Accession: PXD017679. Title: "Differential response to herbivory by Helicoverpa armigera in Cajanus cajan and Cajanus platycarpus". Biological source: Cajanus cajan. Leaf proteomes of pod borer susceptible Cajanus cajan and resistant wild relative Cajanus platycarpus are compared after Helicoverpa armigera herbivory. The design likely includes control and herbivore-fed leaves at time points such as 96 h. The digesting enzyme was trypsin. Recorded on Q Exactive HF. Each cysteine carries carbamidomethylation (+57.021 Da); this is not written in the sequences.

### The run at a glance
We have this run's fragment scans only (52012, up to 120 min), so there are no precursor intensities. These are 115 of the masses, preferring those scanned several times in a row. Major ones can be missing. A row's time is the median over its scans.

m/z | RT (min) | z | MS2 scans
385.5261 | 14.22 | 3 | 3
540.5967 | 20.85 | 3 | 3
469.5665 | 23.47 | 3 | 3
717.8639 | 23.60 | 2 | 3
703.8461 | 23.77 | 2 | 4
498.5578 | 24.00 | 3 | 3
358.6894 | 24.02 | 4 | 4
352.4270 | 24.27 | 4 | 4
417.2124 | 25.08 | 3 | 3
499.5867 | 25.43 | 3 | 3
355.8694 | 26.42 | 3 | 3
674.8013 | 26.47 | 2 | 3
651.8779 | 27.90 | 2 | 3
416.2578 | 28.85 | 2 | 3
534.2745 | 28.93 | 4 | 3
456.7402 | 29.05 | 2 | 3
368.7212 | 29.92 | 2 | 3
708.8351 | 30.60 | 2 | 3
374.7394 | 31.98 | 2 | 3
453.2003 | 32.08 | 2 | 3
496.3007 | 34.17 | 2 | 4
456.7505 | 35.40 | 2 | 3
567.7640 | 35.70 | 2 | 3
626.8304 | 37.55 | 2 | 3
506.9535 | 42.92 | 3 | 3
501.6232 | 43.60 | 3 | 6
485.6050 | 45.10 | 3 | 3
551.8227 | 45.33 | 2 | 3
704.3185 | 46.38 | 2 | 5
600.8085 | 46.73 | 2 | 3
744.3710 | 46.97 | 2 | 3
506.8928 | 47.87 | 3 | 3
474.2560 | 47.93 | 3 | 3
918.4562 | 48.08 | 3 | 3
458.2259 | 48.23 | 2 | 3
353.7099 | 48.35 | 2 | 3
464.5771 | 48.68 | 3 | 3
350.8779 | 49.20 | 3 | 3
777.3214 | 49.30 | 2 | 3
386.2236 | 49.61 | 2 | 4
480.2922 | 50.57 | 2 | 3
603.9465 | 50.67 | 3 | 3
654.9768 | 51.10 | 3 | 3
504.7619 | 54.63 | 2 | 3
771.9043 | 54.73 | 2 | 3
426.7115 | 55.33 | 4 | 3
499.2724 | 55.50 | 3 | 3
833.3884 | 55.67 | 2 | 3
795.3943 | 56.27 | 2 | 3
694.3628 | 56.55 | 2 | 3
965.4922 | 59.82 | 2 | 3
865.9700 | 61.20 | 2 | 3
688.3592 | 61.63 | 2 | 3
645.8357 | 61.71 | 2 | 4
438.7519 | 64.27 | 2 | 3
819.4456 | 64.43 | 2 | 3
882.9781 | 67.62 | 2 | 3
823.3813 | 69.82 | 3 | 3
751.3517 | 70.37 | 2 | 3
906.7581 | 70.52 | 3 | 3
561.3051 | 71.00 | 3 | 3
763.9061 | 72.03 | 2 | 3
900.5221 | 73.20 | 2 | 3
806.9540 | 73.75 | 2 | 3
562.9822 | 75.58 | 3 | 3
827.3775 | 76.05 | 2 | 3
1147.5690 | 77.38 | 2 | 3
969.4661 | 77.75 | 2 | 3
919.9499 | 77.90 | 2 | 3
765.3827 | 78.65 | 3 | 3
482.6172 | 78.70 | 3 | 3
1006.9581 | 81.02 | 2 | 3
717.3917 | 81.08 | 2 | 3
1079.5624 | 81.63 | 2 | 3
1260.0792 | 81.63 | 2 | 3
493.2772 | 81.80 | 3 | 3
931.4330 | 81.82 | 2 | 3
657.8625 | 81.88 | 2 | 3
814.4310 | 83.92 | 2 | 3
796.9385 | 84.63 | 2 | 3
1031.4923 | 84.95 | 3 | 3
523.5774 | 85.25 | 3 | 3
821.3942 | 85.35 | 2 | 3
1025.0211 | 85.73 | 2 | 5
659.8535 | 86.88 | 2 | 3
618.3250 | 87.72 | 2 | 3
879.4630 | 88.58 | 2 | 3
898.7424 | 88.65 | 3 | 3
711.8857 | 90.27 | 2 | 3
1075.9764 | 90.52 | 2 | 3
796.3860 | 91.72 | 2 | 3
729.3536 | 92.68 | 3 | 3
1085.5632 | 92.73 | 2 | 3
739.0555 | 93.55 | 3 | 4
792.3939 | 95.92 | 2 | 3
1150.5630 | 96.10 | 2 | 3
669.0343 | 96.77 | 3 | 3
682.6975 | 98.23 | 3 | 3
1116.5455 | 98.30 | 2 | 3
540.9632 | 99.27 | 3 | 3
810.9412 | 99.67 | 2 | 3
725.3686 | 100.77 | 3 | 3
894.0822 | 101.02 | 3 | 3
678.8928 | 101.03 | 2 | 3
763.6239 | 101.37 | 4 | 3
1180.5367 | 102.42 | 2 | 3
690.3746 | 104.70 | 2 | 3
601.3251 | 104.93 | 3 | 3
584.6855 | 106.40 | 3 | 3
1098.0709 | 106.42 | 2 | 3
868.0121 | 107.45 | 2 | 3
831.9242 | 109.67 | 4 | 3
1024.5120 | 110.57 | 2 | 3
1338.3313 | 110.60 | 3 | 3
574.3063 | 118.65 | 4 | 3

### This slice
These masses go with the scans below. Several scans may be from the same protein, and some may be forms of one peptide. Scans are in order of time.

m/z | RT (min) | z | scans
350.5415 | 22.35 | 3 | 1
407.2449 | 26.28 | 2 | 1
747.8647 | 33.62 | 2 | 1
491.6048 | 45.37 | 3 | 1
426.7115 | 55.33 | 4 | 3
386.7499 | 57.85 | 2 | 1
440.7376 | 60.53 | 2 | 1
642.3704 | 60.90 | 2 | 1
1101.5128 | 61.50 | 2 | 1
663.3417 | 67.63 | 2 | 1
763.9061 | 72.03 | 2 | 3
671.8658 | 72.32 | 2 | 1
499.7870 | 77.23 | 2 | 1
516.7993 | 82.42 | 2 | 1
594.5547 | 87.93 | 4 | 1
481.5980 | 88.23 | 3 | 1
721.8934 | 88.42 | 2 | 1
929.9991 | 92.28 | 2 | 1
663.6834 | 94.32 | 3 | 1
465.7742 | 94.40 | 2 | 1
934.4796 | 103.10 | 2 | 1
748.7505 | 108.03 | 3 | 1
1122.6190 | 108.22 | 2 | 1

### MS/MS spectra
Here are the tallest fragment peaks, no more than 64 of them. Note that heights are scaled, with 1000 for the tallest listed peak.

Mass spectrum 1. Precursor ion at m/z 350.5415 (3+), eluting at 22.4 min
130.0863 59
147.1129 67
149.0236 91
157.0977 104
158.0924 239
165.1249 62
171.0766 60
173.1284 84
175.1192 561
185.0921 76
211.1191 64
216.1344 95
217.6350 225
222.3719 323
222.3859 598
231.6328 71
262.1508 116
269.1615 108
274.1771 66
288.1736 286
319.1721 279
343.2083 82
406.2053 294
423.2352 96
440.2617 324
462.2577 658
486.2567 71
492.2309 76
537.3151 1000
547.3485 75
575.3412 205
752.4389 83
Peak assignments:
175.12	y1
343.21	y3
440.26	y4
537.32	y5
269.16	y5^2+
752.44	y7
158.09	y1-17
423.24	y4-17
173.13	a2
Ranked matches:
1. LSPSKPPPAR, probability 90%
Protein: ubiquitinyl hydrolase 1 (KK1_027611, A0A151S6W4)

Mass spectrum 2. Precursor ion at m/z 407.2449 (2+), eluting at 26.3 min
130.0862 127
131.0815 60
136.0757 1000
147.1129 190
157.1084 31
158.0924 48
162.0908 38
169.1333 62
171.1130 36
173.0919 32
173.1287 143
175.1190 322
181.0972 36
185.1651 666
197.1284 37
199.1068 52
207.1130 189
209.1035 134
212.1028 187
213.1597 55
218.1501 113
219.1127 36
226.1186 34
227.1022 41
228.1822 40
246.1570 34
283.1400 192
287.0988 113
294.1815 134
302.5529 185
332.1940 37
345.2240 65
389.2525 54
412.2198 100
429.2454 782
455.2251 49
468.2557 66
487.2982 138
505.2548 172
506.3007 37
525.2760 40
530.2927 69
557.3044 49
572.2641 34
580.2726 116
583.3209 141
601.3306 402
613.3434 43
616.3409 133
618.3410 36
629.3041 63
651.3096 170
Peak assignments:
147.11	y1
218.15	y2
332.19	y3
429.25	y4
530.29	y5
601.33	y6
213.16	b2
130.09	y1-17
412.22	y4-17
583.32	y6-18
185.17	a2
283.14	int(PNA)
Ranked matches:
1. VIATPNAK, probability 99%
Protein: Metallo-beta-lactamase domain-containing protein (KK1_002444, A0A151SN07)

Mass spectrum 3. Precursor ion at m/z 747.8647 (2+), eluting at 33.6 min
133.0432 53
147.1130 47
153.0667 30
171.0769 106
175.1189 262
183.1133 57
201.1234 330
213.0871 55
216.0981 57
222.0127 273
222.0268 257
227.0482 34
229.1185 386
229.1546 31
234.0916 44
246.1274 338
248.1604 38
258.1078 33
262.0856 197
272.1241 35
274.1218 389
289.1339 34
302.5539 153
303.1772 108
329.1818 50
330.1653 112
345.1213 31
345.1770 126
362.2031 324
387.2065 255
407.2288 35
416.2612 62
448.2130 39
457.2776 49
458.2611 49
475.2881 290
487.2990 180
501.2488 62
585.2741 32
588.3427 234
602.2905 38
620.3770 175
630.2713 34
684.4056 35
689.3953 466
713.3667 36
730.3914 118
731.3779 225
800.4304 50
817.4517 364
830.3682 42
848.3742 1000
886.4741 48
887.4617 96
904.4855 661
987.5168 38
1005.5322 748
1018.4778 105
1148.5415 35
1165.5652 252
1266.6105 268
Peak assignments:
175.12	y1
303.18	y2
416.26	y3
487.30	y4
588.34	y5
689.40	y6
817.45	y7
904.49	y8
1005.53	y9
1165.57	y10
1266.61	y11
229.12	b2
330.17	b3
800.43	y7-17
886.47	y8-18
887.46	y8-17
987.52	y9-18
1148.54	y10-17
201.12	a2
216.10	int(SQ)
234.09	int(TC-28)
262.09	int(TC)
133.04	immonium C(cam)
Ranked matches:
1. VETCTSQTTALQR, probability 99%
Protein: ubiquitinyl hydrolase 1 (KK1_027611, A0A151S6W4)

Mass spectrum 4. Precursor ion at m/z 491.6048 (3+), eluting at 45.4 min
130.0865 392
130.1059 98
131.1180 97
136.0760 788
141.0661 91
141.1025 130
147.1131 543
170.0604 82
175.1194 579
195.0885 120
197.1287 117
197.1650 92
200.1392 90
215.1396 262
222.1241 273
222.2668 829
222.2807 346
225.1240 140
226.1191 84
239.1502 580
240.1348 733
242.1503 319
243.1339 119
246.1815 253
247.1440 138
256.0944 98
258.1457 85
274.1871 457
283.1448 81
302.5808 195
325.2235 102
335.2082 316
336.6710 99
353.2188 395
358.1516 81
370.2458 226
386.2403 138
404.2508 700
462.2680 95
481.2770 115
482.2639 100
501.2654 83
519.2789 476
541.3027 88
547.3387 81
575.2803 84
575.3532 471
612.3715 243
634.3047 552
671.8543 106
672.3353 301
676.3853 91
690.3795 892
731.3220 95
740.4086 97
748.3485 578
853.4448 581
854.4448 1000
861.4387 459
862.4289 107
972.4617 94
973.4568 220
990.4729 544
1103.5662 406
Peak assignments:
147.11	y1
246.18	y2
404.25	y4
519.28	y5
634.30	y6
748.35	y7
861.44	y8
990.47	y9
1103.57	y10
242.15	b2
370.25	b3
612.37	b5
130.09	y1-17
386.24	y4-18
501.27	y5-18
731.32	y7-17
972.46	y9-18
973.46	y9-17
225.12	b2-17
353.22	b3-17
240.13	int(GTV-18)
258.15	int(GTV)
Ranked matches:
1. IQKIELNN[+0.9840]DGTVK, probability 98%
Protein: Phytoene dehydrogenase (KK1_019850, A0A151U8P0)

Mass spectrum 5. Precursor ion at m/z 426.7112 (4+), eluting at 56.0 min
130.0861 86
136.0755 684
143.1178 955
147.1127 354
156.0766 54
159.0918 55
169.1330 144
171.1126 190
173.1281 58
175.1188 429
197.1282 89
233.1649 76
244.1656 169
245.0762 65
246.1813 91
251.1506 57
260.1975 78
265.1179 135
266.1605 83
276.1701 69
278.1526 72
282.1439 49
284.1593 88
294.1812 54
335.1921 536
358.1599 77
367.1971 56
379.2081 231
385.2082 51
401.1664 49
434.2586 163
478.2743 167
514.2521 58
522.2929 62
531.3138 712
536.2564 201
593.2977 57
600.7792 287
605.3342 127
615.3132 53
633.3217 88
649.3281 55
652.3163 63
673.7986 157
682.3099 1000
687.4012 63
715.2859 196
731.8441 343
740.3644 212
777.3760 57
Peak assignments:
147.11	y1
335.19	y3
434.26	y4
531.31	y5
266.16	y5^2+
682.31	y13^2+
130.09	y1-17
159.09	y3-18^2+
673.80	y13-17^2+
284.16	int(PVS)
385.21	int(PVST)
Ranked matches:
1. LINGVTGDECNPVSTK, probability 85%
Protein: Phospholipase C 3 (KK1_008717, A0A151TRC4)

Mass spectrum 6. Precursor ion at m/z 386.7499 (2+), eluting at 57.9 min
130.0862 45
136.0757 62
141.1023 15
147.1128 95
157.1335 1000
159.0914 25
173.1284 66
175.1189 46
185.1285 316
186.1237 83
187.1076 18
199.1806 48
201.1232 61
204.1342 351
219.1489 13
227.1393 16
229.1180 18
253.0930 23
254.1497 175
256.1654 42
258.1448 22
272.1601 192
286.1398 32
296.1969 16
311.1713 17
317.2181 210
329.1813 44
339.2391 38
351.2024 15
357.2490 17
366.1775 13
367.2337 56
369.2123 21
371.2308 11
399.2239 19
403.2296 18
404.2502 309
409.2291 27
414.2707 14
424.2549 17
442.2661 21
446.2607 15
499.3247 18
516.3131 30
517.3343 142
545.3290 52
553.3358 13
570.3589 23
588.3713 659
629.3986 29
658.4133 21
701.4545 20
Peak assignments:
147.11	y1
204.13	y2
317.22	y3
404.25	y4
517.33	y5
588.37	y6
701.45	y7
185.13	b2
256.17	b3
130.09	y1-17
186.12	y2-18
187.11	y2-17
499.32	y5-18
570.36	y6-18
157.13	a2
173.13	int(LS-28)
201.12	int(LS)
254.15	int(ALS-18)
258.14	int(SLG)
272.16	int(ALS)
371.23	int(LSLG)
Ranked matches:
1. AIALSLGK, probability 99%
Protein: 3-oxoacyl-[acyl-carrier-protein] reductase (KK1_019904, A0A151U8T0)

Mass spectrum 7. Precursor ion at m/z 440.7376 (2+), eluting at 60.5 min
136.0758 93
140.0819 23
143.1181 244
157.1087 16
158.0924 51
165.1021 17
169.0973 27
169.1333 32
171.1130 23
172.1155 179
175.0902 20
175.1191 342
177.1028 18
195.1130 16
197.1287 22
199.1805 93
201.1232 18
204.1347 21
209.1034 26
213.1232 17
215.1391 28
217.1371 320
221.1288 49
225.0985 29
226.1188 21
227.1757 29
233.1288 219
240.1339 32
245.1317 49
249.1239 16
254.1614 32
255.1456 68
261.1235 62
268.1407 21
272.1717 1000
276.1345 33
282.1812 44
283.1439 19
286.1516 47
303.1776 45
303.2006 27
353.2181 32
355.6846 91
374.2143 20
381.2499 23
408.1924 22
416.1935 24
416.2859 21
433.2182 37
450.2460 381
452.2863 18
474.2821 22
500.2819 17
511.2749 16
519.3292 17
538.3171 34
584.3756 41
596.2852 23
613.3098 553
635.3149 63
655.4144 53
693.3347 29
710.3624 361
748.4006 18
Peak assignments:
175.12	y1
303.18	y2
450.25	y3
613.31	y4
710.36	y5
355.68	y5^2+
171.11	b2
157.11	y1-18
158.09	y1-17
286.15	y2-17
433.22	y3-17
596.29	y4-17
693.33	y5-17
143.12	a2
233.13	int(PY-28)
261.12	int(PY)
276.13	int(FQ)
408.19	int(PYF)
136.08	immonium Y
Ranked matches:
1. GIPYFQR, probability 99%
Protein: Phytoene dehydrogenase (KK1_019850, A0A151U8P0)

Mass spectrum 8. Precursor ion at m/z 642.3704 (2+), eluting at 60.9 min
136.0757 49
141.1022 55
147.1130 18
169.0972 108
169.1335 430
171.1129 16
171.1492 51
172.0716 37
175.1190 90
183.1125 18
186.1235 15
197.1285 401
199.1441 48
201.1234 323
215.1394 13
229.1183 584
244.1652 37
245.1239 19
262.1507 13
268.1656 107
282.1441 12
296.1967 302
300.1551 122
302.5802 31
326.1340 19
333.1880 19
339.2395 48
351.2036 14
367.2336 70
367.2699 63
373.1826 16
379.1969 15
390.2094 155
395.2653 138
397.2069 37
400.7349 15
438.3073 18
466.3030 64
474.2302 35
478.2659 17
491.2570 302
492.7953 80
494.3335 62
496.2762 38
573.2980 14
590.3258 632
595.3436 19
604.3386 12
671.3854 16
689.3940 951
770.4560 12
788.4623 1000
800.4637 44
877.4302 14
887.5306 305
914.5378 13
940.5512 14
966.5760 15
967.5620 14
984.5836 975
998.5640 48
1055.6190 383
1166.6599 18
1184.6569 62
Peak assignments:
175.12	y1
262.15	y2
333.19	y3
390.21	y4
491.26	y5
590.33	y6
689.39	y7
788.46	y8
887.53	y9
984.58	y10
492.80	y10^2+
1055.62	y11
1184.66	y12
229.12	b2
300.16	b3
397.21	b4
496.28	b5
595.34	b6
245.12	y2-17
373.18	y4-17
474.23	y5-17
573.30	y6-17
671.39	y7-18
770.46	y8-18
966.58	y10-18
967.56	y10-17
1166.66	y12-18
282.14	b3-18
379.20	b4-18
478.27	b5-18
201.12	a2
141.10	int(AP-28)
169.10	int(AP)
169.13	int(PV-28)
171.15	int(VV-28)
197.13	int(PV)
199.14	int(VV)
268.17	int(APV)
296.20	int(PVV)
367.23	int(APVV)
395.27	int(PVVV)
494.33	int(PVVVV)
Ranked matches:
1. VEAPVVVVTGASR, probability 99%
Protein: 3-oxoacyl-[acyl-carrier-protein] reductase (KK1_019904, A0A151U8T0)

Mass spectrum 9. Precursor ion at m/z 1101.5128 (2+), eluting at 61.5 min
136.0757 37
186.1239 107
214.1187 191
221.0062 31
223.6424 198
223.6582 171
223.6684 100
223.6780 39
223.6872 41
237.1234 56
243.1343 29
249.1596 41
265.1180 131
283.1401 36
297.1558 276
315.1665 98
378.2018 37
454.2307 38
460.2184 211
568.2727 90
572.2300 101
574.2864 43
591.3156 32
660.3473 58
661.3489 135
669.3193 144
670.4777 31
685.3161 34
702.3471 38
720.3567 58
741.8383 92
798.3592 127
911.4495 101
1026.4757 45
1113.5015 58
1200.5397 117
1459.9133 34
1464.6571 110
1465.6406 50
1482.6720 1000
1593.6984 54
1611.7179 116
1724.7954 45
Peak assignments:
454.23	y4
568.27	y5
669.32	y6
798.36	y7
911.45	y8
1026.48	y9
1113.50	y10
1200.54	y11
1482.67	y14
741.84	y14^2+
1611.72	y15
1724.80	y16
214.12	b2
315.17	b3
591.32	b5
720.36	b6
1464.66	y14-18
1465.64	y14-17
1593.70	y15-18
297.16	b3-18
460.22	b4-18
574.29	b5-17
702.35	b6-18
186.12	a2
237.12	int(TY-28)
243.13	int(LE)
265.12	int(TY)
283.14	int(PGQ)
378.20	int(TYL)
572.23	int(PGQSSD)
136.08	immonium Y
Ranked matches:
1. NVTYLEPGQSSDIETNYGSK, probability 99%
Protein: Metallo-beta-lactamase domain-containing protein (KK1_002444, A0A151SN07)

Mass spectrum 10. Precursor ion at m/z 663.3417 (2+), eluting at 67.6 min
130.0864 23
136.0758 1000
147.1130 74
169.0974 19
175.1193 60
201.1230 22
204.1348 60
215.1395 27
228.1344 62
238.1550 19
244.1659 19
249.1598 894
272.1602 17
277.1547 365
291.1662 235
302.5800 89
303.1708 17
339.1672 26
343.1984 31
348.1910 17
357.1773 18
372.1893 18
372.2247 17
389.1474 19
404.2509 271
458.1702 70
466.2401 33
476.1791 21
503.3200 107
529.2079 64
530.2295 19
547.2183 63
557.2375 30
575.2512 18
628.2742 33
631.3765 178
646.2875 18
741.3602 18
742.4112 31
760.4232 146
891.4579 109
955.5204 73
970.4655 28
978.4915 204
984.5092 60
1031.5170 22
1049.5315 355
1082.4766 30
Peak assignments:
147.11	y1
204.13	y2
291.17	y3
404.25	y4
503.32	y5
631.38	y7
760.42	y8
891.46	y9
978.49	y10
1049.53	y11
277.15	b2
348.19	b3
130.09	y1-17
742.41	y8-18
1031.52	y11-18
249.16	a2
201.12	int(LS)
228.13	int(GAV)
272.16	int(LAS)
357.18	int(EGAV)
389.15	int(MEGA)
136.08	immonium Y
Ranked matches:
1. YLASMEGAVLSGK, probability 99%
Protein: Phytoene dehydrogenase (KK1_019850, A0A151U8P0)

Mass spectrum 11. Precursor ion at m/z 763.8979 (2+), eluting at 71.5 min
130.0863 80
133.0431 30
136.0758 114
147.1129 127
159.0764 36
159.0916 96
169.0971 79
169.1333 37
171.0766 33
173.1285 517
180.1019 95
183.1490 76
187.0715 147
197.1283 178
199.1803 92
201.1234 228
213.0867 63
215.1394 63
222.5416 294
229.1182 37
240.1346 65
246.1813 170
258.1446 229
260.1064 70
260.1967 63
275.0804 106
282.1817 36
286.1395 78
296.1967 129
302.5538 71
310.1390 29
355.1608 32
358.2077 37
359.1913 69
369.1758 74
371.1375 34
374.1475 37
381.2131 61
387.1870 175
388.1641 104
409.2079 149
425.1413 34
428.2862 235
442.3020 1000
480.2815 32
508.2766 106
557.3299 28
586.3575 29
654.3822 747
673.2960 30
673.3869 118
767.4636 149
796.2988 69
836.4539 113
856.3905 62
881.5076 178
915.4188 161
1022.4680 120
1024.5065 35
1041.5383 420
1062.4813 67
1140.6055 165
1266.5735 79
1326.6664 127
Peak assignments:
147.11	y1
246.18	y2
442.30	y4
557.33	y5
654.38	y6
767.46	y7
881.51	y8
1041.54	y9
1140.61	y10
1326.67	y12
201.12	b2
258.14	b3
387.19	b4
130.09	y1-17
1024.51	y9-17
240.13	b3-18
369.18	b4-18
856.39	b8-17
173.13	a2
359.19	a4
159.08	int(GE-28)
169.13	int(PV-28)
187.07	int(GE)
197.13	int(PV)
213.09	int(PD)
229.12	int(EV)
260.11	int(VC)
275.08	int(CN)
286.14	int(GEV)
296.20	int(PVV)
310.14	int(PDP)
374.15	int(VCN)
388.16	int(CNL)
409.21	int(PDPV)
508.28	int(PDPVV)
133.04	immonium C(cam)
Ranked matches:
1. SLGEVCNLPDPVVK, probability 99%
Protein: Epoxide hydrolase 2 (KK1_024880, A0A151SEP2)
Probably mixed in: ILWANHGDDISTQYSGTPALK [z=3] - y2 260.20, y4 428.29, y6 586.36, y7 673.39, y8 836.45, b9 1022.47

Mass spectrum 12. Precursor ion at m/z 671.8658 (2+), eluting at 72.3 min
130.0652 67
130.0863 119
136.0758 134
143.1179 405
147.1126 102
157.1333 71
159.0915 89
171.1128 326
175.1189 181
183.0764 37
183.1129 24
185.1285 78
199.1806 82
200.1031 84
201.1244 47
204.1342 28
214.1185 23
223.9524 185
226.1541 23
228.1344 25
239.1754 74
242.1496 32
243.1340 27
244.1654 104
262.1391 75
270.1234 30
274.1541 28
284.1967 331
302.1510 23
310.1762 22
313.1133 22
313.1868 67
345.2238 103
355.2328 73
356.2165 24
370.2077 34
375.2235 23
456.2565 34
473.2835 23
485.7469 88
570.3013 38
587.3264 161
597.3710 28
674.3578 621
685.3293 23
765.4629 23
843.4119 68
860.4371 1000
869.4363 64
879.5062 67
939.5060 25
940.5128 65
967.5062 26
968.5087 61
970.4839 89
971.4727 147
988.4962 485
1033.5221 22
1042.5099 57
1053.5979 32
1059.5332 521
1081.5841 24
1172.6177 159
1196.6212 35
Peak assignments:
175.12	y1
345.22	y3
473.28	y4
587.33	y5
674.36	y6
860.44	y7
988.50	y8
1059.53	y9
1172.62	y10
171.11	b2
284.20	b3
355.23	b4
456.26	y4-17
570.30	y5-17
843.41	y7-17
970.48	y8-18
971.47	y8-17
485.75	y8-18^2+
1042.51	y9-17
143.12	a2
157.13	int(LA-28)
185.13	int(LA)
200.10	int(AQ)
313.19	int(LAQ)
159.09	immonium W
Ranked matches:
1. GILAQWSNQGIR, probability 99%
Protein: ubiquitinyl hydrolase 1 (KK1_027611, A0A151S6W4)

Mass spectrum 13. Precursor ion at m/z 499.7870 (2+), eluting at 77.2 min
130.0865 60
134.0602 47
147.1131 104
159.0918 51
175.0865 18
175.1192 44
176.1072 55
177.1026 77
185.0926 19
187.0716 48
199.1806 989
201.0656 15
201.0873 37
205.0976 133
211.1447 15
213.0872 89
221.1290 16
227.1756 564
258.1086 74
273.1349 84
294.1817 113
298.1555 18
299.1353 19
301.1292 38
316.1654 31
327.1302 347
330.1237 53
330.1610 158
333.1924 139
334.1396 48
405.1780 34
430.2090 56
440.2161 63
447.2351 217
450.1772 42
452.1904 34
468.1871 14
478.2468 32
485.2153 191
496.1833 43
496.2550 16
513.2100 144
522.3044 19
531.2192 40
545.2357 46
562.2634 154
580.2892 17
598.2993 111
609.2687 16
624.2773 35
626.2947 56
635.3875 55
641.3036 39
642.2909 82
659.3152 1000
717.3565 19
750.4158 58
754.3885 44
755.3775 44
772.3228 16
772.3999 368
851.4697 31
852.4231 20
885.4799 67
Peak assignments:
147.11	y1
333.19	y2
447.24	y3
562.26	y4
659.32	y5
330.16	y5^2+
772.40	y6
885.48	y7
227.18	b2
130.09	y1-17
316.17	y2-17
430.21	y3-17
545.24	y4-17
641.30	y5-18
642.29	y5-17
754.39	y6-18
755.38	y6-17
199.18	a2
185.09	int(PD-28)
211.14	int(LP)
213.09	int(PD)
273.13	int(NW-28)
301.13	int(NW)
327.13	int(PDN)
440.22	int(LPDN)
513.21	int(PDNW)
159.09	immonium W
Ranked matches:
1. LLLPDNWK, probability 99%
Protein: Phytoene dehydrogenase (KK1_019850, A0A151U8P0)

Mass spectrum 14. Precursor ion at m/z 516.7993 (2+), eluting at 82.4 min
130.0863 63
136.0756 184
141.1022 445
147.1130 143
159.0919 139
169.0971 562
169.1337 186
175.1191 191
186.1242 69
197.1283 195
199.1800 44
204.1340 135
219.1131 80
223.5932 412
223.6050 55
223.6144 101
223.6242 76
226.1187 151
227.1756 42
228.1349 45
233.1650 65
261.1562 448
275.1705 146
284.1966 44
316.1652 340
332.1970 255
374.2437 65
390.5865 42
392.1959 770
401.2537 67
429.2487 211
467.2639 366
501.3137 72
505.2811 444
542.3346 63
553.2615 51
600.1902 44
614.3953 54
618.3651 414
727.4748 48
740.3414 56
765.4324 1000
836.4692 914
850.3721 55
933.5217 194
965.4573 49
Peak assignments:
147.11	y1
204.13	y2
261.16	y3
392.20	y4
505.28	y5
618.37	y6
765.43	y7
836.47	y8
933.52	y9
467.26	y9^2+
197.13	b2
130.09	y1-17
186.12	y2-18
169.13	a2
141.10	int(PA-28)
169.10	int(PA)
199.18	int(LI-28)
219.11	int(AF)
227.18	int(LI)
316.17	int(PAF)
332.20	int(AFL)
374.24	int(FLI)
429.25	int(PAFL)
542.33	int(PAFLI)
Ranked matches:
1. VPAFLIMGGK, probability 99%
Protein: Epoxide hydrolase 2 (KK1_024880, A0A151SEP2)

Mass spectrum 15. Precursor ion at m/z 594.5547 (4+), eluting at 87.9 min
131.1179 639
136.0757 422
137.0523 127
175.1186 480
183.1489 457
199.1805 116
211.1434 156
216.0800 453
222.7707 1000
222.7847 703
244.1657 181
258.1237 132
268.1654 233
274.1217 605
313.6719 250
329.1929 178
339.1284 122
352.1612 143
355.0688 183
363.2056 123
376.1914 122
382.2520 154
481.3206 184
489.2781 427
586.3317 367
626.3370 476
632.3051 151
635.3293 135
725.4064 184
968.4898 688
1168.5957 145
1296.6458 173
Peak assignments:
175.12	y1
376.19	y3
489.28	y4
626.34	y5
313.67	y5^2+
725.41	y6
363.21	y6^2+
968.49	y9
1168.60	y11
274.12	b2
352.16	int(VDH)
Ranked matches:
1. LCMPIVDHIQSLGGEVHLNSR, probability 90%
Protein: Phytoene dehydrogenase (KK1_019850, A0A151U8P0)

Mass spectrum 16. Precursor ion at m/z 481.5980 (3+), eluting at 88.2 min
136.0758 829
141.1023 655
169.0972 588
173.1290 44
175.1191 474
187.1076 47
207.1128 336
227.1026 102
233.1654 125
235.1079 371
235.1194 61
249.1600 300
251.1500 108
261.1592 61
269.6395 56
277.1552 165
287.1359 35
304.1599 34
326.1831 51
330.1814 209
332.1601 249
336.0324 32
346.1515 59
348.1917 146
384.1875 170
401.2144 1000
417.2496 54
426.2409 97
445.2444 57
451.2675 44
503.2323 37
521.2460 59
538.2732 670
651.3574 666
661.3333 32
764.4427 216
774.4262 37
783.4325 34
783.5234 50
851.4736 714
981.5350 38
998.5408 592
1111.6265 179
Peak assignments:
175.12	y1
304.16	y2
401.21	y3
538.27	y4
269.64	y4^2+
651.36	y5
326.18	y5^2+
764.44	y6
851.47	y7
426.24	y7^2+
998.54	y8
1111.63	y9
169.10	b2
332.16	b3
445.24	b4
287.14	y2-17
384.19	y3-17
521.25	y4-17
661.33	b6-18
774.43	b7-18
141.10	a2
417.25	a4
207.11	int(AY-28)
227.10	int(PE)
233.17	int(LF-28)
235.11	int(AY)
235.12	int(HP)
249.16	int(YL-28)
251.15	int(LH)
261.16	int(LF)
277.16	int(YL)
348.19	int(AYL)
451.27	int(SILH)
136.08	immonium Y
Ranked matches:
1. PAYLFSILHPER, probability 99%
Protein: Epoxide hydrolase 2 (KK1_024880, A0A151SEP2)

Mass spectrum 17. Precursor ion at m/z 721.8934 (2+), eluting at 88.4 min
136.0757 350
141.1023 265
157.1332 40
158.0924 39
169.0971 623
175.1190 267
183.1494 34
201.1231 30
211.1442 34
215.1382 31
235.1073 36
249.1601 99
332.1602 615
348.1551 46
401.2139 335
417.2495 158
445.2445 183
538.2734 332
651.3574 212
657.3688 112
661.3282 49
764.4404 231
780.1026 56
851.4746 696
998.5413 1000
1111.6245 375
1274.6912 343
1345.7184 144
The same neutral mass as scan 16, in a different charge state and at about the same time. Recurring here: that scan's y1, y3, y4, y5, y6, y7, y8 and y9.
Peak assignments:
175.12	y1
401.21	y3
538.27	y4
651.36	y5
764.44	y6
851.47	y7
998.54	y8
1111.62	y9
1274.69	y10
1345.72	y11
169.10	b2
332.16	b3
445.24	b4
158.09	y1-17
661.33	b6-18
141.10	a2
417.25	a4
201.12	int(SI)
235.11	int(AY)
136.08	immonium Y
Ranked matches:
1. PAYLFSILHPER, probability 99%
Protein: Epoxide hydrolase 2 (KK1_024880, A0A151SEP2)

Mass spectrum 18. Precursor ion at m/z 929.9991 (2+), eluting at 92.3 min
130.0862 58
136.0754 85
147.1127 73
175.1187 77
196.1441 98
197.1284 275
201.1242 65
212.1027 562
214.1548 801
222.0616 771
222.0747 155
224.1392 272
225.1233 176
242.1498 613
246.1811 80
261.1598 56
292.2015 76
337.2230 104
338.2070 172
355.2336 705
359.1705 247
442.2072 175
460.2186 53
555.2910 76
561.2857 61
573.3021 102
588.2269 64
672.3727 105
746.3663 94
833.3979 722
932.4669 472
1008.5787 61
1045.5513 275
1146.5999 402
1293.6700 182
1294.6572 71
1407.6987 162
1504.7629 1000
Peak assignments:
147.11	y1
246.18	y2
561.29	y5
746.37	y7
833.40	y8
932.47	y9
1045.55	y10
1146.60	y11
1293.67	y12
1407.70	y13
1504.76	y14
242.15	b2
355.23	b3
130.09	y1-17
224.14	b2-18
225.12	b2-17
337.22	b3-18
338.21	b3-17
1008.58	b9-18
214.15	a2
212.10	int(PN)
359.17	int(PNF)
460.22	int(PNFT)
573.30	int(PNFTL)
672.37	int(PNFTLV)
Ranked matches:
1. QLLPNFTLVSGQEDAVK, probability 99%
Protein: Metallo-beta-lactamase domain-containing protein (KK1_002444, A0A151SN07)

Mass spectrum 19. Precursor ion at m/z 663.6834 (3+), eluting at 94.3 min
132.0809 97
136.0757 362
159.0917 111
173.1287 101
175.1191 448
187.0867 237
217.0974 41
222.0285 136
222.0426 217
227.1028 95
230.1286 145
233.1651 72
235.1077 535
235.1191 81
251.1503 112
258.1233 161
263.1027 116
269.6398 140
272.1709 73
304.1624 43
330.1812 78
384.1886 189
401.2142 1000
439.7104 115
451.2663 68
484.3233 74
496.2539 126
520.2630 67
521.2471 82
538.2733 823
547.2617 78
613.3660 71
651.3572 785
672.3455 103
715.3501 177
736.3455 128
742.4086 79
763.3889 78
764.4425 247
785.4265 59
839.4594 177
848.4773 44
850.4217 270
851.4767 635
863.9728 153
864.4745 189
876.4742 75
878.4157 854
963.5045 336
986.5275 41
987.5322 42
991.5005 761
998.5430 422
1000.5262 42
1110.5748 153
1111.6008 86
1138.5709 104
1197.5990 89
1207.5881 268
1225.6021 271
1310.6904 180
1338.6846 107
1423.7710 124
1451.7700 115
Against scan 17, the neutral mass is about 546.26 Da heavier. Recurring here: that scan's y1, y3, y4, y5, y6, y7 and y8. Shifted by that mass: scan 17's b2 to 715.35 (b7 here), b3 to 878.42 (b8 here), b4 to 991.50 (b9 here).
Peak assignments:
175.12	y1
304.16	y2
401.21	y3
538.27	y4
269.64	y4^2+
651.36	y5
764.44	y6
851.48	y7
998.54	y8
863.97	y15^2+
263.10	b2
547.26	b5
715.35	b7
878.42	b8
439.71	b8^2+
991.50	b9
496.25	b9^2+
1138.57	b10
1225.60	b11
1338.68	b12
1451.77	b13
384.19	y3-17
520.26	y4-18
521.25	y4-17
1207.59	b11-18
235.11	a2
850.42	a8
963.50	a9
1110.57	a10
1197.60	a11
1310.69	a12
1423.77	a13
227.10	int(PE)
235.12	int(HP)
251.15	int(LH)
451.27	int(SILH)
136.08	immonium Y
864.47	y15^2+ iso1
Ranked matches:
1. DFGARPAYLFSILHPER, probability 99%
Protein: Epoxide hydrolase 2 (KK1_024880, A0A151SEP2)

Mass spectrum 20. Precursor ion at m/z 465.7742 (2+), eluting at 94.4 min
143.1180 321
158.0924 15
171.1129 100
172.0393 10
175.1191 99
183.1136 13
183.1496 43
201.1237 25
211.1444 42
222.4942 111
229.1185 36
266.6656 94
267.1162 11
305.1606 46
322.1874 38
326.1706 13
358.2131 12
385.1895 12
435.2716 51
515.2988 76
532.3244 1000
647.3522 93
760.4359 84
Peak assignments:
175.12	y1
322.19	y2
435.27	y3
532.32	y4
266.67	y4^2+
647.35	y5
760.44	y6
171.11	b2
158.09	y1-17
305.16	y2-17
515.30	y4-17
143.12	a2
183.15	int(PL-28)
201.12	int(LD-28)
211.14	int(PL)
229.12	int(LD)
326.17	int(LDP)
358.21	int(PLF)
Ranked matches:
1. GLLDPLFR, probability 99%
Protein: Metallo-beta-lactamase domain-containing protein (KK1_002444, A0A151SN07)

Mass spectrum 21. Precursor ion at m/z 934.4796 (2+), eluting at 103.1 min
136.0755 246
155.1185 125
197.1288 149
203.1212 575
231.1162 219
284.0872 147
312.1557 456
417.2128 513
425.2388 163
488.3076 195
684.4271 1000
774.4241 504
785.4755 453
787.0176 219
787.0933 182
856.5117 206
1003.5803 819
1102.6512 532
Peak assignments:
488.31	y4
684.43	y6
785.48	y7
856.51	y8
1003.58	y9
1102.65	y10
231.12	b2
203.12	a2
197.13	int(PV)
312.16	int(PVD)
417.21	int(FATP)
425.24	int(PVDI)
136.08	immonium Y
Ranked matches:
1. VMEGDAYVFATPVDILK, probability 90%
Protein: Phytoene dehydrogenase (KK1_019850, A0A151U8P0)

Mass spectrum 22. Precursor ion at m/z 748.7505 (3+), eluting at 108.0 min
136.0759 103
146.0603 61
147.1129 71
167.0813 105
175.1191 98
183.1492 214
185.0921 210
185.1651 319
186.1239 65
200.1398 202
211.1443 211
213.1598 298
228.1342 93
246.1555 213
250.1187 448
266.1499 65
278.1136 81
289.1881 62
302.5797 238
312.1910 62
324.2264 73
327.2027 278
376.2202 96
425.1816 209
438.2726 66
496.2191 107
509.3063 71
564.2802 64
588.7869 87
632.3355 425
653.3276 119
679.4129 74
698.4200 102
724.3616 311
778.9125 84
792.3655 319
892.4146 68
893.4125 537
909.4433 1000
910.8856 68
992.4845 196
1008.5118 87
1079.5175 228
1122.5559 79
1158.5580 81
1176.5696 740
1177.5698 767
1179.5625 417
Peak assignments:
147.11	y1
289.19	y3
376.22	y4
653.33	y6
724.36	y7
909.44	y9
1008.51	y10
1122.56	y11
213.16	b2
327.20	b3
200.14	y2-18
892.41	y9-17
679.41	b7-18
185.17	a2
136.08	immonium Y
Ranked matches:
1. IVNIASVVGLVGNVGQANYSAAK, probability 99%
Protein: 3-oxoacyl-[acyl-carrier-protein] reductase (KK1_019904, A0A151U8T0)

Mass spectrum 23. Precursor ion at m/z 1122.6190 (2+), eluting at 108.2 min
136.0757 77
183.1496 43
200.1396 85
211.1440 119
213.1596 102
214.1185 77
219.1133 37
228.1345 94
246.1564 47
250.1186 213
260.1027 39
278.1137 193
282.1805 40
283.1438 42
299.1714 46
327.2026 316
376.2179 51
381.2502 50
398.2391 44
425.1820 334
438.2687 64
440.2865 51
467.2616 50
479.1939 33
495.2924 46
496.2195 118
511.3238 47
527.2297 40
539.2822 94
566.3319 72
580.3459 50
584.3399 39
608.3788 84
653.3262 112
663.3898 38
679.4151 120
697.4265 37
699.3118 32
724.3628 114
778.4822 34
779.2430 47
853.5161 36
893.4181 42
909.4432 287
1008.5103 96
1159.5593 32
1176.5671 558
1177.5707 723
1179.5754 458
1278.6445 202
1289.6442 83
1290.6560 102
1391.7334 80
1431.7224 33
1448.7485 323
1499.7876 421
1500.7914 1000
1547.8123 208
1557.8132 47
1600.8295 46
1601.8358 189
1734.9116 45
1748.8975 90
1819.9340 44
Same neutral mass as scan 22, at another charge and at about the same time. The peaks in common include scan 22's b2, b3, y4, y6, y7, y9 and y10.
Peak assignments:
376.22	y4
539.28	y5
653.33	y6
724.36	y7
909.44	y9
1008.51	y10
1179.58	y12
1278.64	y13
1391.73	y14
1448.75	y15
1547.81	y16
213.16	b2
327.20	b3
440.29	b4
511.32	b5
697.43	b7
853.52	b9
200.14	y2-18
1431.72	y15-17
580.35	b6-18
679.42	b7-18
778.48	b8-18
299.17	int(NIA)
398.24	int(VNIA)
136.08	immonium Y
Ranked matches:
1. IVNIASVVGLVGNVGQANYSAAK, probability 99%
Protein: 3-oxoacyl-[acyl-carrier-protein] reductase (KK1_019904, A0A151U8T0)
Probably mixed in: NYFAFTPLLPSVTCGTVEAR [z=2] - y2 246.16, b2 278.11, b3 425.18, b4 496.22, y8 893.42, y11 1176.57, y12 1289.64, y14 1499.79, y15 1600.83

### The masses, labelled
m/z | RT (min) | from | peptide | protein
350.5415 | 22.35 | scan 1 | LSPSKPPPAR | ubiquitinyl hydrolase 1 (A0A151S6W4)
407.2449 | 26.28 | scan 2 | VIATPNAK | Metallo-beta-lactamase domain-containing protein (A0A151SN07)
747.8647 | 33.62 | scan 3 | VETCTSQTTALQR | ubiquitinyl hydrolase 1 (A0A151S6W4)
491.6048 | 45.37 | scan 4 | IQKIELNN[+0.9840]DGTVK | Phytoene dehydrogenase (A0A151U8P0)
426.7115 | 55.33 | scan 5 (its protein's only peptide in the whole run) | LINGVTGDECNPVSTK | Phospholipase C 3 (A0A151TRC4) (rests on one peptide)
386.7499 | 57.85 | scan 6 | AIALSLGK | 3-oxoacyl-[acyl-carrier-protein] reductase (A0A151U8T0)
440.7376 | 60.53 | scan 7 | GIPYFQR | Phytoene dehydrogenase (A0A151U8P0)
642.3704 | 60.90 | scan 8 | VEAPVVVVTGASR | 3-oxoacyl-[acyl-carrier-protein] reductase (A0A151U8T0)
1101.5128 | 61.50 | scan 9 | NVTYLEPGQSSDIETNYGSK | Metallo-beta-lactamase domain-containing protein (A0A151SN07)
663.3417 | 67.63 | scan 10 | YLASMEGAVLSGK | Phytoene dehydrogenase (A0A151U8P0)
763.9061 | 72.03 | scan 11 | SLGEVCNLPDPVVK | Epoxide hydrolase 2 (A0A151SEP2)
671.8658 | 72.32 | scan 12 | GILAQWSNQGIR | ubiquitinyl hydrolase 1 (A0A151S6W4)
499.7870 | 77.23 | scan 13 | LLLPDNWK | Phytoene dehydrogenase (A0A151U8P0)
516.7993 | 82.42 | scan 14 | VPAFLIMGGK | Epoxide hydrolase 2 (A0A151SEP2)
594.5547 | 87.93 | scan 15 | LCMPIVDHIQSLGGEVHLNSR | Phytoene dehydrogenase (A0A151U8P0)
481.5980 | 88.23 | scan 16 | PAYLFSILHPER | Epoxide hydrolase 2 (A0A151SEP2)
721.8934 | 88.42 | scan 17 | PAYLFSILHPER | Epoxide hydrolase 2 (A0A151SEP2)
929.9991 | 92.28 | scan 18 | QLLPNFTLVSGQEDAVK | Metallo-beta-lactamase domain-containing protein (A0A151SN07)
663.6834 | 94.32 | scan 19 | DFGARPAYLFSILHPER | Epoxide hydrolase 2 (A0A151SEP2)
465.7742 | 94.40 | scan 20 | GLLDPLFR | Metallo-beta-lactamase domain-containing protein (A0A151SN07)
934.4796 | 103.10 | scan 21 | VMEGDAYVFATPVDILK | Phytoene dehydrogenase (A0A151U8P0)
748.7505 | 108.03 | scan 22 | IVNIASVVGLVGNVGQANYSAAK | 3-oxoacyl-[acyl-carrier-protein] reductase (A0A151U8T0)
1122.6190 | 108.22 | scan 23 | IVNIASVVGLVGNVGQANYSAAK | 3-oxoacyl-[acyl-carrier-protein] reductase (A0A151U8T0)

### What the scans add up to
- Scans 1, 3 and 12: 3 peptides of ubiquitinyl hydrolase 1 (KK1_027611, A0A151S6W4). These scans cover residues 67-76, 129-140 and 279-291 of its 616 residues.
- Scans 2, 9, 18 and 20: 4 peptides of Metallo-beta-lactamase domain-containing protein (KK1_002444, A0A151SN07). These scans cover residues 158-193 and 254-270 of its 336 residues.
- Scans 4, 7, 10, 13, 15 and 21: 6 peptides of Phytoene dehydrogenase (KK1_019850, A0A151U8P0). These scans cover residues 315-348, 357-388 and 545-557 of its 584 residues.
- Scans 6, 8, 22 and 23: 3 peptides of 3-oxoacyl-[acyl-carrier-protein] reductase (KK1_019904, A0A151U8T0). These scans cover residues 76-88, 93-100 and 163-185 of its 274 residues.
- Scans 11, 14, 16, 17 and 19: 4 peptides of Epoxide hydrolase 2 (KK1_024880, A0A151SEP2). These scans cover residues 102-118 and 231-254 of its 311 residues.